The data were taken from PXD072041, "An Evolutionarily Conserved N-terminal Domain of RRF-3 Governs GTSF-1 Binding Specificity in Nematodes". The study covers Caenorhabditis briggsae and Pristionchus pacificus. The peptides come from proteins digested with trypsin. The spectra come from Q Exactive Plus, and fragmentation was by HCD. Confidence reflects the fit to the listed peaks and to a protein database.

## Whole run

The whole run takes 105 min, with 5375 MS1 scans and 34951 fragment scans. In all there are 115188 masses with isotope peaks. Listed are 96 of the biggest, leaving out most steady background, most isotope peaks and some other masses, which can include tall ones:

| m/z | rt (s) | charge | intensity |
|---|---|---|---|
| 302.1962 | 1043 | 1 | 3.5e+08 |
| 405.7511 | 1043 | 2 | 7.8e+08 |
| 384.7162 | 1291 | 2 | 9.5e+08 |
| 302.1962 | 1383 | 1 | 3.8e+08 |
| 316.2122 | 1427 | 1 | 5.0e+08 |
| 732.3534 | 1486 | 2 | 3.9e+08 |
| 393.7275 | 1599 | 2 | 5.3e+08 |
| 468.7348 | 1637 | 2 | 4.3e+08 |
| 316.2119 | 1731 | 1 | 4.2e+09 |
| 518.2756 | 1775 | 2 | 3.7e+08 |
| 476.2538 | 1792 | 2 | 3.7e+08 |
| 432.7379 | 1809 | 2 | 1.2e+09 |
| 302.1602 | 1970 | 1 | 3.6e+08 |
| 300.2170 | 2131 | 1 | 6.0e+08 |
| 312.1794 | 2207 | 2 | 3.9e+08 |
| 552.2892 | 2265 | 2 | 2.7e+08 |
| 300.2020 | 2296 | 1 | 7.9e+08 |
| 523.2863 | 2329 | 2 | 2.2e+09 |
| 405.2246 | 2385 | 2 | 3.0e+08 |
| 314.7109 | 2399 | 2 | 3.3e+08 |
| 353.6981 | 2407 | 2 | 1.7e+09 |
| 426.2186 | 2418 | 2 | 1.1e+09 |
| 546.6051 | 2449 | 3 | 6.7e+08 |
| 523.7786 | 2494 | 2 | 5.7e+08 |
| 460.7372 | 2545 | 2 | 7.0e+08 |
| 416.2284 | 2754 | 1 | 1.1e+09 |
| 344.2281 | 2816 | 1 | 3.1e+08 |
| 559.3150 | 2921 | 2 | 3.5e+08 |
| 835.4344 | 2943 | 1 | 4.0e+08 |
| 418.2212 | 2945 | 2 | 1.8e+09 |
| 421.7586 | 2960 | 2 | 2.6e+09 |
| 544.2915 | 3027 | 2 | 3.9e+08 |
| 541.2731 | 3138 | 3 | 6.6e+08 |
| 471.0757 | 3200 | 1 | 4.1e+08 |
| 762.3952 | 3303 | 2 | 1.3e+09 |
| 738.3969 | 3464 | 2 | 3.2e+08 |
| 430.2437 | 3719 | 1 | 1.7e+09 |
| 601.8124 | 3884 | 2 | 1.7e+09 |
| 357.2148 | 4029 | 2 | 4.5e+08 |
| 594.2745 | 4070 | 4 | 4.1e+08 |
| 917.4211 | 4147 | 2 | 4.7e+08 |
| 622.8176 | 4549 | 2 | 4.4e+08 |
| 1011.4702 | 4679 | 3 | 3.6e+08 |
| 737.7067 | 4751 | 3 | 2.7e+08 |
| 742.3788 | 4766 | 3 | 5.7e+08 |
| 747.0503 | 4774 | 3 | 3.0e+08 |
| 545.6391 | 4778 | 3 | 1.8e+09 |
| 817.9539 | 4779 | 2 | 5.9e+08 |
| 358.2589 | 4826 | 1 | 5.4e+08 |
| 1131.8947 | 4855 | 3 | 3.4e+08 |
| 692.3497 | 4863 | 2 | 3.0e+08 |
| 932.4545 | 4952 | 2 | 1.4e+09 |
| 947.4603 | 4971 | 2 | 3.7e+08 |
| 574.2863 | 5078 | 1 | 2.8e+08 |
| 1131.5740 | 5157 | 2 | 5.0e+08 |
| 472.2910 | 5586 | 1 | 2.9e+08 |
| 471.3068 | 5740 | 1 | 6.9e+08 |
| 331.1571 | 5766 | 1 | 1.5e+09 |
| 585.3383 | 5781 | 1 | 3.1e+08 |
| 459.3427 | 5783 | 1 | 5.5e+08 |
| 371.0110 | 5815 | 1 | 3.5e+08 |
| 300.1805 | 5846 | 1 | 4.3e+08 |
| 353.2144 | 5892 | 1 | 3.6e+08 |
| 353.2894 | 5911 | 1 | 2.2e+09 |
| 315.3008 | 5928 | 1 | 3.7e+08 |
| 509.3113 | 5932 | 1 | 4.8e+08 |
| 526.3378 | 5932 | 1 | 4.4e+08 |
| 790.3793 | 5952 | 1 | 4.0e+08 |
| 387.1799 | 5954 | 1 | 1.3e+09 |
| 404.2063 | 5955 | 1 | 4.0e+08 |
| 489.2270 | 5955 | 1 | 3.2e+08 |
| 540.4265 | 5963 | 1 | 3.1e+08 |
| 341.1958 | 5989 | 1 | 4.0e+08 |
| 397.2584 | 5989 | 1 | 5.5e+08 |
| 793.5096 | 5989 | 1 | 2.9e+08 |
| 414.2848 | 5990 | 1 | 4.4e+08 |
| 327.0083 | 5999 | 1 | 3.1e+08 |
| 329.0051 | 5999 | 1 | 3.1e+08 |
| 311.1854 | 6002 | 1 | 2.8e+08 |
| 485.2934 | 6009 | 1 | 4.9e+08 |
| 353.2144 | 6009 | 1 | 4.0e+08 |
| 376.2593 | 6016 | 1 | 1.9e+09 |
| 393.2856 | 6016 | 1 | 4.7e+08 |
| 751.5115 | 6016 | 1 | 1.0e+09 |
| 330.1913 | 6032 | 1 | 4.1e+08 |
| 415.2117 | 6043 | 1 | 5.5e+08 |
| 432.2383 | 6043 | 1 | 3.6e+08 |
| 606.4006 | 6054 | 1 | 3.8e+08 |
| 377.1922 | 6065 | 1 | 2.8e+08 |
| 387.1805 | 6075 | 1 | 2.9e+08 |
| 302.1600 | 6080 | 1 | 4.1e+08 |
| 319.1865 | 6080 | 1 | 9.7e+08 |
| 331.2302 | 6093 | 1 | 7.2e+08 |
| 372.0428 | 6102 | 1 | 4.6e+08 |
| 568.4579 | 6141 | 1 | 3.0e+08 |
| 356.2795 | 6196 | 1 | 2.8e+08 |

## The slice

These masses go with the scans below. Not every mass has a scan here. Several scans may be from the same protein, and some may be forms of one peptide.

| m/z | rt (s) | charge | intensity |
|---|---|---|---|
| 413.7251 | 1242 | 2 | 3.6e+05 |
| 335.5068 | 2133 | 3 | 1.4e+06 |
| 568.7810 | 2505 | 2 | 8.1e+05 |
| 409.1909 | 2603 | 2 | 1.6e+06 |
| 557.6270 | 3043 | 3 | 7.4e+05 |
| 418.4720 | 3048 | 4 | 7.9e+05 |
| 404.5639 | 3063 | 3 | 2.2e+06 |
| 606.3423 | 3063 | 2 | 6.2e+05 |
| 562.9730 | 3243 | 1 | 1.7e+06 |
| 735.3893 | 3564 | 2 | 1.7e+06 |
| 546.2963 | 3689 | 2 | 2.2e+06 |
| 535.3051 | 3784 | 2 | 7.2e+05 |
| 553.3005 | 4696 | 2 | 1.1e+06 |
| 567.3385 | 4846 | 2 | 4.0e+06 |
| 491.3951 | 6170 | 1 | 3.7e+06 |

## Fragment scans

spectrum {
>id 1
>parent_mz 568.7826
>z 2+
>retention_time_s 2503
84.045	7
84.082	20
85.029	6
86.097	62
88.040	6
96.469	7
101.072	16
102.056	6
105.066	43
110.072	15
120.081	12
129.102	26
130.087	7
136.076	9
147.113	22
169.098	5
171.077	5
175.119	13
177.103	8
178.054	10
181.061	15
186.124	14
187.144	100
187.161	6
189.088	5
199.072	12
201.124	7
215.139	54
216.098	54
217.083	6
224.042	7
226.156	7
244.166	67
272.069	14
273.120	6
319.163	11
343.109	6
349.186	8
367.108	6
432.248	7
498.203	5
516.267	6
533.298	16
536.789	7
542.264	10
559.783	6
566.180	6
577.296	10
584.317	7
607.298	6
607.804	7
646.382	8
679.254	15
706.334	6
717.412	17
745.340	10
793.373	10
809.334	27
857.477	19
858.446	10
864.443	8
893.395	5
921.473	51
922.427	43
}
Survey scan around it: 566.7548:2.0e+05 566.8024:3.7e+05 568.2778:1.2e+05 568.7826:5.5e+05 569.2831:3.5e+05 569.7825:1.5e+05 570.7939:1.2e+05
Identified fragments: 84.045 -> imm(Q-17), 84.082 -> imm(K-17), 86.097 -> imm(L/I), 88.040 -> imm(D), 101.072 -> imm(Q), 129.102 -> y1-18, 130.087 -> y1-17, 147.113 -> y1, 199.072 -> b2-17, 216.098 -> b2, 273.120 -> b3, 319.163 -> y3, 432.248 -> y4, 516.267 -> y5-17, 533.298 -> y5, 536.789 -> precursor-64^2, 559.783 -> precursor-18^2, 646.382 -> y6, 717.412 -> y7, 857.477 -> y9-64, 864.443 -> y8, 921.473 -> y9
Putative peptide: SQGM(+15.99)ALTLGDK
Probability: 95%
From: Coatomer subunit beta (WBGene00273962, A0A2A6B6E3, Pristionchus pacificus)

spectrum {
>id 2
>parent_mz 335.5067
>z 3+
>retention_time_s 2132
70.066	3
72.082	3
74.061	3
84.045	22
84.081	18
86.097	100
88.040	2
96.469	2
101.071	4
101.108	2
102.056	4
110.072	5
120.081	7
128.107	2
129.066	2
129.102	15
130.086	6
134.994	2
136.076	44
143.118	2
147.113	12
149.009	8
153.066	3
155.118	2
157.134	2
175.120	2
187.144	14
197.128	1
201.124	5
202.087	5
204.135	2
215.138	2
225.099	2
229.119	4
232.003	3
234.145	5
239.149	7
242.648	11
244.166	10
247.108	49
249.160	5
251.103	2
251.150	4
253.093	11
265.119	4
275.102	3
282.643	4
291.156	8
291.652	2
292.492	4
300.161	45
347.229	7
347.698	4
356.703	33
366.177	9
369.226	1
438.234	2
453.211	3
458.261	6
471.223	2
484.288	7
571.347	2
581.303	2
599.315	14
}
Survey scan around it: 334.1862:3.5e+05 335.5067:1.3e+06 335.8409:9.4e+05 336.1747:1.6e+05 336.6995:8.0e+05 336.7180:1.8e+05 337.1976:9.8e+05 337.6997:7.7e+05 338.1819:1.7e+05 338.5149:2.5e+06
Identified fragments: 74.061 -> y1^2, 84.045 -> imm(E-18), 84.081 -> imm(K-17), 86.097 -> imm(L/I), 88.040 -> imm(D), 101.108 -> imm(K), 102.056 -> a1, 110.072 -> imm(H), 129.102 -> y1-18, 130.086 -> y1-17, 136.076 -> imm(Y), 147.113 -> y1, 201.124 -> internal-LS, 225.099 -> internal-DH-28, 229.119 -> internal-ID, 234.145 -> y2, 242.648 -> y4^2, 251.150 -> internal-HL, 253.093 -> internal-DH, 265.119 -> a2, 275.102 -> b2-18, 291.156 -> y5-18^2, 292.492 -> y7^3, 300.161 -> y5^2, 347.229 -> y3, 347.698 -> y6-18^2, 356.703 -> y6^2, 366.177 -> internal-IDH, 438.234 -> y7^2, 453.211 -> internal-DHLS, 484.288 -> y4, 581.303 -> y5-18, 599.315 -> y5
Putative peptide: EYIDHLSK
Probability: 99%
From: Coatomer subunit beta (WBGene00273962, A0A2A6B6E3, Pristionchus pacificus)

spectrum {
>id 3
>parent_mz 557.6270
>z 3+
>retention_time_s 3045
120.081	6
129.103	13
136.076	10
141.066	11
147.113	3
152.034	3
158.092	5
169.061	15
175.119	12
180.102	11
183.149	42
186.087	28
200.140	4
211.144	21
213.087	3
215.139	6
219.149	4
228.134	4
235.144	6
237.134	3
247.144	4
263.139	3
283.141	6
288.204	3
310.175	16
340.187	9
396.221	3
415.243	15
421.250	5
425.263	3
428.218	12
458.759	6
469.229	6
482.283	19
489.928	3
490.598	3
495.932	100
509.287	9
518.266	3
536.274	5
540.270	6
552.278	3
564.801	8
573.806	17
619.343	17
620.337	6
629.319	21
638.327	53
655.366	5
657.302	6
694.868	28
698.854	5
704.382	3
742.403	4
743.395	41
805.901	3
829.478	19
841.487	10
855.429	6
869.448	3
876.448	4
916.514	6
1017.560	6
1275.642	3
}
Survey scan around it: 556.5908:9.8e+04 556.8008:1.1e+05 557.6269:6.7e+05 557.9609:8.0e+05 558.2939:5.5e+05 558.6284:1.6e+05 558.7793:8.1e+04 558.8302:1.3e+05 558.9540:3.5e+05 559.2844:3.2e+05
Identified fragments: 158.092 -> a2, 169.061 -> b2-17, 175.119 -> y1, 183.149 -> internal-PL-28, 186.087 -> b2, 211.144 -> internal-PL, 283.141 -> b3, 288.204 -> y2, 310.175 -> y5^2, 340.187 -> internal-PLE, 396.221 -> b4, 415.243 -> y7^2, 425.263 -> y3, 458.759 -> y8^2, 469.229 -> internal-PLEE, 482.283 -> y4, 495.932 -> y13^3, 509.287 -> y9^2, 564.801 -> y10-18^2, 573.806 -> y10^2, 619.343 -> y5, 629.319 -> y11-18^2, 638.327 -> y11^2, 655.366 -> internal-PIHGHI, 694.868 -> y12^2, 743.395 -> y13^2, 829.478 -> y7, 916.514 -> y8, 1017.560 -> y9, 1275.642 -> y11
Putative peptide: ANPLEETSPIHGHIR
Probability: 99%
From: Coatomer subunit beta (WBGene00273962, A0A2A6B6E3, Pristionchus pacificus)

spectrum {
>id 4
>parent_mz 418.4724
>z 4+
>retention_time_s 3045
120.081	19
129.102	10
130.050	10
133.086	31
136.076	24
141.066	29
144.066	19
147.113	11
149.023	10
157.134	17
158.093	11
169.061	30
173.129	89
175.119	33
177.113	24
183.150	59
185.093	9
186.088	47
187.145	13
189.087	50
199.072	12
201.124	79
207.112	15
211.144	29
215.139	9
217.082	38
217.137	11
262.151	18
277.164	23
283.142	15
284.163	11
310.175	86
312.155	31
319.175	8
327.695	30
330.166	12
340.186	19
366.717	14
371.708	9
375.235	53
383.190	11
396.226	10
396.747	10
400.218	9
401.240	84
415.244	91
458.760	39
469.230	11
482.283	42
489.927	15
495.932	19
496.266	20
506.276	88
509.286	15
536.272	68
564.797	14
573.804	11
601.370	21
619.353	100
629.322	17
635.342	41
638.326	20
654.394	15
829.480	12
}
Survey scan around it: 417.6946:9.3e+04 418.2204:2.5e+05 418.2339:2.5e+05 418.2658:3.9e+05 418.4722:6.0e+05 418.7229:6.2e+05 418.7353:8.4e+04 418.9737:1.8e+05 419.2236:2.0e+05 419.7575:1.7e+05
Same neutral mass as scan 3, at another charge and at about the same time. Recurring here: that scan's y5^2, y7, y7^2, y8^2, y9^2, y10^2, y11^2 and y13^3.
Identified fragments: 158.093 -> a2, 169.061 -> b2-17, 175.119 -> y1, 186.088 -> b2, 277.164 -> y7^3, 283.142 -> b3, 310.175 -> y5^2, 340.186 -> internal-PLE, 366.717 -> y6^2, 396.226 -> b4, 415.244 -> y7^2, 458.760 -> y8^2, 469.230 -> internal-PLEE, 482.283 -> y4, 495.932 -> y13^3, 496.266 -> y13^3 iso1, 509.286 -> y9^2, 564.797 -> y10-18^2, 573.804 -> y10^2, 629.322 -> y11-18^2, 638.326 -> y11^2, 829.480 -> y7
Putative peptide: ANPLEETSPIHGHIR
Probability: 99%
From: Coatomer subunit beta (WBGene00273962, A0A2A6B6E3, Pristionchus pacificus)

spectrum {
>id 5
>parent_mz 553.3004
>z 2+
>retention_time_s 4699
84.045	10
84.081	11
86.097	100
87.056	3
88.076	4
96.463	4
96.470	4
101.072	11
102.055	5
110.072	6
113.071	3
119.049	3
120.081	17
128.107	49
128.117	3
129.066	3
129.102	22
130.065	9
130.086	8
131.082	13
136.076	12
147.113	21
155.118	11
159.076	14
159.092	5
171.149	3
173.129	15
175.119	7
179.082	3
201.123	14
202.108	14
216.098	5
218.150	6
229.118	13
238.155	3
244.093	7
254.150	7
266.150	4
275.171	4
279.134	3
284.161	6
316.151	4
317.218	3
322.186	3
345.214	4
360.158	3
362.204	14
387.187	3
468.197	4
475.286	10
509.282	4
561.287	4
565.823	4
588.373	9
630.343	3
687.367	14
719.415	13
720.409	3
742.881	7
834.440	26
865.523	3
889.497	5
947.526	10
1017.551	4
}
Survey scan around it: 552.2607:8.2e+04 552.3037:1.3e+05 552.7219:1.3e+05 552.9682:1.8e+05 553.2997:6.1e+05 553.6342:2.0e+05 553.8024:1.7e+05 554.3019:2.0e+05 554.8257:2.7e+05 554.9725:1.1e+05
Identified fragments: 84.045 -> imm(Q-17), 84.081 -> imm(K-17), 86.097 -> imm(L/I), 101.072 -> imm(Q), 129.102 -> y1-18, 130.086 -> y1-17, 131.082 -> a2, 147.113 -> y1, 159.076 -> b2, 173.129 -> internal-SL-28, 201.123 -> internal-SL, 216.098 -> internal-SQ, 229.118 -> internal-LD, 254.150 -> b3-18, 275.171 -> y2, 316.151 -> internal-SLD, 360.158 -> internal-LDM, 362.204 -> y3, 387.187 -> b4, 475.286 -> y4, 588.373 -> y5, 719.415 -> y6, 834.440 -> y7, 947.526 -> y8
Putative peptide: ASLDMLLSQK
Probability: 99%
From: Coatomer subunit beta (WBGene00273962, A0A2A6B6E3, Pristionchus pacificus)

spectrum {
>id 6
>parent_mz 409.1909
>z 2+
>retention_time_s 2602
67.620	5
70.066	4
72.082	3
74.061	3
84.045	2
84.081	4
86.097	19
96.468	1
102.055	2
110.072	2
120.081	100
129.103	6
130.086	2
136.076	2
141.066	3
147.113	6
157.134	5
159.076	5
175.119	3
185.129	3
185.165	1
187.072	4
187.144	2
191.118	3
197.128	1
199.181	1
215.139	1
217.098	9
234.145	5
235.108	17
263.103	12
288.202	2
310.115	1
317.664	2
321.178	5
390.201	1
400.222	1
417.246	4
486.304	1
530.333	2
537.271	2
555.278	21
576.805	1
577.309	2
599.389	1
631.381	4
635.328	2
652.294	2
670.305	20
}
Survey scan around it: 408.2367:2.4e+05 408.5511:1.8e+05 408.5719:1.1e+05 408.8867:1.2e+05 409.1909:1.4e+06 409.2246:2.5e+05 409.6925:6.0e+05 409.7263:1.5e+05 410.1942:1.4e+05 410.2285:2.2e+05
Identified fragments: 84.081 -> imm(K-17), 120.081 -> imm(F), 129.103 -> y1-18, 130.086 -> y1-17, 147.113 -> y1, 234.145 -> y2, 235.108 -> a2, 263.103 -> b2, 321.178 -> y3, 390.201 -> y4-18, 537.271 -> y5-18, 555.278 -> y5, 652.294 -> y6-18, 670.305 -> y6
Putative peptide: FDFSSSK
Probability: 85%
From: Coatomer subunit beta (WBGene00273962, A0A2A6B6E3, Pristionchus pacificus)

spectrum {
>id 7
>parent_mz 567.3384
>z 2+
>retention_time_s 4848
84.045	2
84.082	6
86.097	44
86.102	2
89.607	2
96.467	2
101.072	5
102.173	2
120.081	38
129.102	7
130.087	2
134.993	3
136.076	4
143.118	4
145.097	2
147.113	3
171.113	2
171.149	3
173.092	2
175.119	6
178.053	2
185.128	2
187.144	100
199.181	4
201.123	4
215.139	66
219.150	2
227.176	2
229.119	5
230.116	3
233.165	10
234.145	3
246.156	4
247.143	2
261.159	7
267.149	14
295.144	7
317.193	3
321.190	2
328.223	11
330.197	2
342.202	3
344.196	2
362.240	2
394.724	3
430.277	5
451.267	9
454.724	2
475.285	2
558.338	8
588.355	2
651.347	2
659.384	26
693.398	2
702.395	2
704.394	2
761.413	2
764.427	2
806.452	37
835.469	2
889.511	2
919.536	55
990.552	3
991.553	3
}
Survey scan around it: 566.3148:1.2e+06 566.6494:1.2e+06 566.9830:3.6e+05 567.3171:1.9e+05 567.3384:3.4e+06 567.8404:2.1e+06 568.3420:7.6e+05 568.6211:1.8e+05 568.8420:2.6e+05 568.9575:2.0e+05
Identified fragments: 84.045 -> imm(Q-17), 86.097 -> imm(L/I), 101.072 -> imm(Q), 120.081 -> imm(F), 175.119 -> y1, 185.128 -> internal-LA, 187.144 -> a2, 199.181 -> internal-IL-28, 215.139 -> b2, 227.176 -> internal-IL, 233.165 -> internal-LF-28, 246.156 -> y2, 261.159 -> internal-LF, 317.193 -> y3, 321.190 -> y6-18^2, 328.223 -> b3, 330.197 -> y6^2, 394.724 -> y7-18^2, 430.277 -> y4, 451.267 -> y8-18^2, 558.338 -> y5, 659.384 -> y6, 704.394 -> b6, 806.452 -> y7, 919.536 -> y8
Putative peptide: TILFTQLAAR
Probability: 99%
From: Coatomer subunit beta (WBGene00273962, A0A2A6B6E3, Pristionchus pacificus)
Probable second peptide in the scan: KFFLDLATGGTAAAVSK/3 at m/z 566.31, with 147.113 -> y1, 234.145 -> y2, 475.285 -> y5, 651.347 -> b5, 761.413 -> y9, 835.469 -> b7

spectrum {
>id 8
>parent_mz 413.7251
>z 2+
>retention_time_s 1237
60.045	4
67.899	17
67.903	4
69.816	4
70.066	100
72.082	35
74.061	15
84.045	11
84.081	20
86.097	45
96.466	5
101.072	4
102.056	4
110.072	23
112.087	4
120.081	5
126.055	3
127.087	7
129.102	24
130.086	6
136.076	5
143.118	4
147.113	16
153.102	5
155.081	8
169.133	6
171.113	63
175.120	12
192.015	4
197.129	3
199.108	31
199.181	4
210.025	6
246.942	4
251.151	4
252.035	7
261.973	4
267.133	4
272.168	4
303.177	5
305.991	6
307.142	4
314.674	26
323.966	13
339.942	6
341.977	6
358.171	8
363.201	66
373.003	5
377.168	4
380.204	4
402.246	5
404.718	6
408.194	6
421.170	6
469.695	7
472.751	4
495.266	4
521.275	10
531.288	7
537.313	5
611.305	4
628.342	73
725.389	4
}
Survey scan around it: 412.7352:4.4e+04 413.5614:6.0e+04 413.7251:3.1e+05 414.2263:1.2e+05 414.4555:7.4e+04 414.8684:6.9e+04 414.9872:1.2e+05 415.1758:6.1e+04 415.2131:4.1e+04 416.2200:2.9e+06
Identified fragments: 70.066 -> imm(P), 72.082 -> imm(V), 74.061 -> a1, 84.045 -> imm(E-18), 101.072 -> imm(Q), 102.056 -> imm(E), 112.087 -> imm(R-17), 171.113 -> a2, 175.120 -> y1, 199.108 -> b2, 303.177 -> y2, 314.674 -> y5^2, 363.201 -> y6^2, 402.246 -> y3, 404.718 -> precursor-18^2, 531.288 -> y4, 628.342 -> y5, 725.389 -> y6
Putative peptide: TPPEVQR
Probability: 99%
From: Uncharacterized protein (WBGene00102306, A0A2A6C4S3, Pristionchus pacificus)

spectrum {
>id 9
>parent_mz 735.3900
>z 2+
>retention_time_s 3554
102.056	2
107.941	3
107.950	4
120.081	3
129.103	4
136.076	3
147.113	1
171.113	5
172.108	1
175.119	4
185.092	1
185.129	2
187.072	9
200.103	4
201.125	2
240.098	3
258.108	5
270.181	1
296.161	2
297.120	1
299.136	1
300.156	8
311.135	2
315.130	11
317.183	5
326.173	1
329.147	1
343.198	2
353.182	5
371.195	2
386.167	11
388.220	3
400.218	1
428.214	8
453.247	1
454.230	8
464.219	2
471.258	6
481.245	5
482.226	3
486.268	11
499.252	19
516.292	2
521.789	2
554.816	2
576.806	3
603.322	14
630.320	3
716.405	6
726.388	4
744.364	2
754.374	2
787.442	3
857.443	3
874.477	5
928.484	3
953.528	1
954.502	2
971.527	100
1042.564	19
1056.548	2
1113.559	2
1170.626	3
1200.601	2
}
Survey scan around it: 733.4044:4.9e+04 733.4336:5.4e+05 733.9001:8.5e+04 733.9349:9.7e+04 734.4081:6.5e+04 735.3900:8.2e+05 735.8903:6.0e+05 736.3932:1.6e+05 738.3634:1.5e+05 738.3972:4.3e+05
Identified fragments: 102.056 -> imm(E), 171.113 -> b2, 172.108 -> internal-QA-28, 175.119 -> y1, 185.092 -> internal-PS, 185.129 -> internal-AI, 187.072 -> internal-GE, 200.103 -> internal-QA, 201.125 -> internal-IS, 240.098 -> internal-EQ-18, 258.108 -> internal-EQ, 297.120 -> internal-GEQ-18, 300.156 -> b3, 311.135 -> internal-EQA-18, 315.130 -> internal-GEQ, 329.147 -> internal-EQA, 386.167 -> internal-GEQA, 400.218 -> a4, 428.214 -> b4, 471.258 -> a5, 481.245 -> b5-18, 482.226 -> b5-17, 486.268 -> y9^2, 499.252 -> b5, 516.292 -> y4, 521.789 -> y10^2, 576.806 -> y11-18^2, 603.322 -> y5, 716.405 -> y6, 726.388 -> precursor-18^2, 754.374 -> b8, 787.442 -> y7, 857.443 -> y8-17, 874.477 -> y8, 971.527 -> y9, 1042.564 -> y10, 1170.626 -> y11
Putative peptide: LGEQAPSAISNNLR
Probability: 99%
From: Uncharacterized protein (WBGene00102306, A0A2A6C4S3, Pristionchus pacificus)

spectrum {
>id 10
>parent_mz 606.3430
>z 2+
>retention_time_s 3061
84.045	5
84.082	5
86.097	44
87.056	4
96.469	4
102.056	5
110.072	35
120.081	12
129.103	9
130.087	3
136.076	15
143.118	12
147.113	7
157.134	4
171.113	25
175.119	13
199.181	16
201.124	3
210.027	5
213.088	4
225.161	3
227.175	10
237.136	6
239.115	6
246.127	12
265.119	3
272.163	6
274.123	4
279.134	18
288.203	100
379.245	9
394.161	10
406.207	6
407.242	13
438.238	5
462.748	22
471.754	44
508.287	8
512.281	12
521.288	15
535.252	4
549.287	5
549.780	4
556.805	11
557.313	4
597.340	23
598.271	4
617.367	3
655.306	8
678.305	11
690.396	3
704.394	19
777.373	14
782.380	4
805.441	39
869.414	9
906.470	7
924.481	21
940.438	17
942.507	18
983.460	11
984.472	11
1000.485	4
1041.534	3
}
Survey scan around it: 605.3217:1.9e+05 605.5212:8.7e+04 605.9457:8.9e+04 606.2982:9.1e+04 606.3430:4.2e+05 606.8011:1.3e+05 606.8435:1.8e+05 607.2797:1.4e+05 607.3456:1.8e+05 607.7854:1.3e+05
Identified fragments: 86.097 -> imm(L/I), 110.072 -> imm(H), 143.118 -> a2, 171.113 -> b2, 175.119 -> y1, 201.124 -> internal-SI, 237.136 -> internal-VH, 239.115 -> internal-HT, 288.203 -> y2, 379.245 -> a4, 407.242 -> b4, 462.748 -> b9^2, 471.754 -> y8^2, 508.287 -> b5, 512.281 -> y9-18^2, 521.288 -> y9^2, 556.805 -> y10^2, 597.340 -> precursor-18^2, 617.367 -> y5, 690.396 -> b7-18, 704.394 -> y6, 805.441 -> y7, 906.470 -> b9-18, 924.481 -> b9, 942.507 -> y8
Putative peptide: VAVHTSITDLR
Probability: 99%
From: Coatomer subunit beta (WBGene00273962, A0A2A6B6E3, Pristionchus pacificus)

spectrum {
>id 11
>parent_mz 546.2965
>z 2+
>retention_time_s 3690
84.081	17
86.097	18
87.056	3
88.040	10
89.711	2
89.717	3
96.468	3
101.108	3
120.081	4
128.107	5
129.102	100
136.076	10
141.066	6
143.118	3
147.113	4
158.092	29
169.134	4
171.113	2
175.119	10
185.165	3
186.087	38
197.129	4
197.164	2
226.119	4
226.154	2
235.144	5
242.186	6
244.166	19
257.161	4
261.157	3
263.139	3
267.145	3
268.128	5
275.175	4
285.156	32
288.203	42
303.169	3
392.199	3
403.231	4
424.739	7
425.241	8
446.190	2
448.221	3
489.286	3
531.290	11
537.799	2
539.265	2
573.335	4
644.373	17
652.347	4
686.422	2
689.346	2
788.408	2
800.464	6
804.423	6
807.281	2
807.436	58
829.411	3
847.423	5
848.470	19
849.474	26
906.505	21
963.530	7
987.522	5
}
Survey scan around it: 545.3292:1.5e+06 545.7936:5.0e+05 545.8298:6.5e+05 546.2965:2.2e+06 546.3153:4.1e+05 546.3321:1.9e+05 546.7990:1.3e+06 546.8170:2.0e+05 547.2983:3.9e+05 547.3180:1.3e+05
Identified fragments: 86.097 -> imm(L/I), 87.056 -> a1, 88.040 -> imm(D), 136.076 -> imm(Y), 143.118 -> internal-AV-28, 158.092 -> a2, 171.113 -> internal-AV, 175.119 -> y1, 186.087 -> b2, 235.144 -> internal-VY-28, 257.161 -> a3, 263.139 -> internal-VY, 267.145 -> b3-18, 268.128 -> b3-17, 285.156 -> b3, 288.203 -> y2, 403.231 -> y3, 448.221 -> b4, 531.290 -> y4, 644.373 -> y5, 807.436 -> y6, 906.505 -> y7
Putative peptide: NAVYLQDIR
Probability: 99%
From: Coatomer subunit beta (WBGene00273962, A0A2A6B6E3, Pristionchus pacificus)
Probable second peptide in the scan: KYNLGLDIR/2 at m/z 546.31, with 573.335 -> y5, 686.422 -> y6, 800.464 -> y7, 804.423 -> b7, 963.530 -> y8

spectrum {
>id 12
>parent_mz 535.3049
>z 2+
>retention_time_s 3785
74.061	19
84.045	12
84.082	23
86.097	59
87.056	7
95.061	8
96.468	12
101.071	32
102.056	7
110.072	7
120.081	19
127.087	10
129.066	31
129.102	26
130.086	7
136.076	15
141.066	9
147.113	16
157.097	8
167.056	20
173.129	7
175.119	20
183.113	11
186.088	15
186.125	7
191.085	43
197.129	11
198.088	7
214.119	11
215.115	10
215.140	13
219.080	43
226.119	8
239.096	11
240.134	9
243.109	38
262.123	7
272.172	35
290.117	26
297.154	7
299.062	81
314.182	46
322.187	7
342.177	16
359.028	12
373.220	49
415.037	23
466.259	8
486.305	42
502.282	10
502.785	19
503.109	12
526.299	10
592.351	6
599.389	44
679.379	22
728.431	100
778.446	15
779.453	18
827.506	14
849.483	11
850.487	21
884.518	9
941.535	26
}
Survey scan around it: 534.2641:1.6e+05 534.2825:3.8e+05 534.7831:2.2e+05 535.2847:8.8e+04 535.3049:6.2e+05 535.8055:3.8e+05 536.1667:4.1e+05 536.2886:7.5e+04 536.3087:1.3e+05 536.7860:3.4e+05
Identified fragments: 74.061 -> imm(T), 84.045 -> imm(E-18), 86.097 -> imm(L/I), 101.071 -> a2, 102.056 -> imm(E), 129.066 -> b2, 129.102 -> internal-GV-28, 157.097 -> internal-GV, 175.119 -> y1, 186.088 -> b3, 197.129 -> internal-LT-18, 214.119 -> internal-GGV, 215.115 -> a4, 215.140 -> internal-LT, 243.109 -> b4, 272.172 -> y2, 314.182 -> a5, 342.177 -> b5, 373.220 -> y3, 486.305 -> y4, 526.299 -> precursor-18^2, 599.389 -> y5, 679.379 -> b8-18, 728.431 -> y6, 827.506 -> y7, 884.518 -> y8, 941.535 -> y9
Putative peptide: GAGGVELLTPR
Probability: 99%
From: AB hydrolase-1 domain-containing protein (WBGene00305138, A0A8R1V3S7, Pristionchus pacificus)
Probable second peptide in the scan: M(+15.99)AAVSFANLK/2 at m/z 534.28, with 147.113 -> y1, 219.080 -> b2, 290.117 -> b3, 592.351 -> y5, 778.446 -> y7, 849.483 -> y8

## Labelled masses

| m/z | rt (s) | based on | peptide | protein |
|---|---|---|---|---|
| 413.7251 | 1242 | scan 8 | TPPEVQR | Uncharacterized protein (A0A2A6C4S3) |
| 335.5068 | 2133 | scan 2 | EYIDHLSK | Coatomer subunit beta (A0A2A6B6E3) |
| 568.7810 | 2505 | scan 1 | SQGM(+15.99)ALTLGDK | Coatomer subunit beta (A0A2A6B6E3) |
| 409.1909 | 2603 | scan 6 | FDFSSSK | Coatomer subunit beta (A0A2A6B6E3) |
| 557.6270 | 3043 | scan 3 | ANPLEETSPIHGHIR | Coatomer subunit beta (A0A2A6B6E3) |
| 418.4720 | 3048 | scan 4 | ANPLEETSPIHGHIR | Coatomer subunit beta (A0A2A6B6E3) |
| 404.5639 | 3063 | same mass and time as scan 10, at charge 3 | VAVHTSITDLR | Coatomer subunit beta (A0A2A6B6E3) |
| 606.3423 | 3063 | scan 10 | VAVHTSITDLR | Coatomer subunit beta (A0A2A6B6E3) |
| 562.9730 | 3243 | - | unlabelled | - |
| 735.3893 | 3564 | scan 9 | LGEQAPSAISNNLR | Uncharacterized protein (A0A2A6C4S3) |
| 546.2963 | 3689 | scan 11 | NAVYLQDIR | Coatomer subunit beta (A0A2A6B6E3) |
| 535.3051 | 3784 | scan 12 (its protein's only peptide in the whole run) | GAGGVELLTPR | AB hydrolase-1 domain-containing protein (A0A8R1V3S7) (rests on one peptide) |
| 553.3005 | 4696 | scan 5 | ASLDMLLSQK | Coatomer subunit beta (A0A2A6B6E3) |
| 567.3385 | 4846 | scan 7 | TILFTQLAAR | Coatomer subunit beta (A0A2A6B6E3) |
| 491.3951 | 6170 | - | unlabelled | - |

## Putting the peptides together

- Scans 1, 2, 3, 4, 5, 6, 7, 10 and 11: 8 peptides of Coatomer subunit beta (WBGene00273962, A0A2A6B6E3, Pristionchus pacificus). These scans cover residues 662-671, 694-703, 731-737, 840-848, 878-896, 939-953 and 958-968 of its 1000 residues.
- Scans 8 and 9: 2 peptides of Uncharacterized protein (WBGene00102306, A0A2A6C4S3, Pristionchus pacificus). These scans cover residues 202-208 and 261-274 of its 282 residues.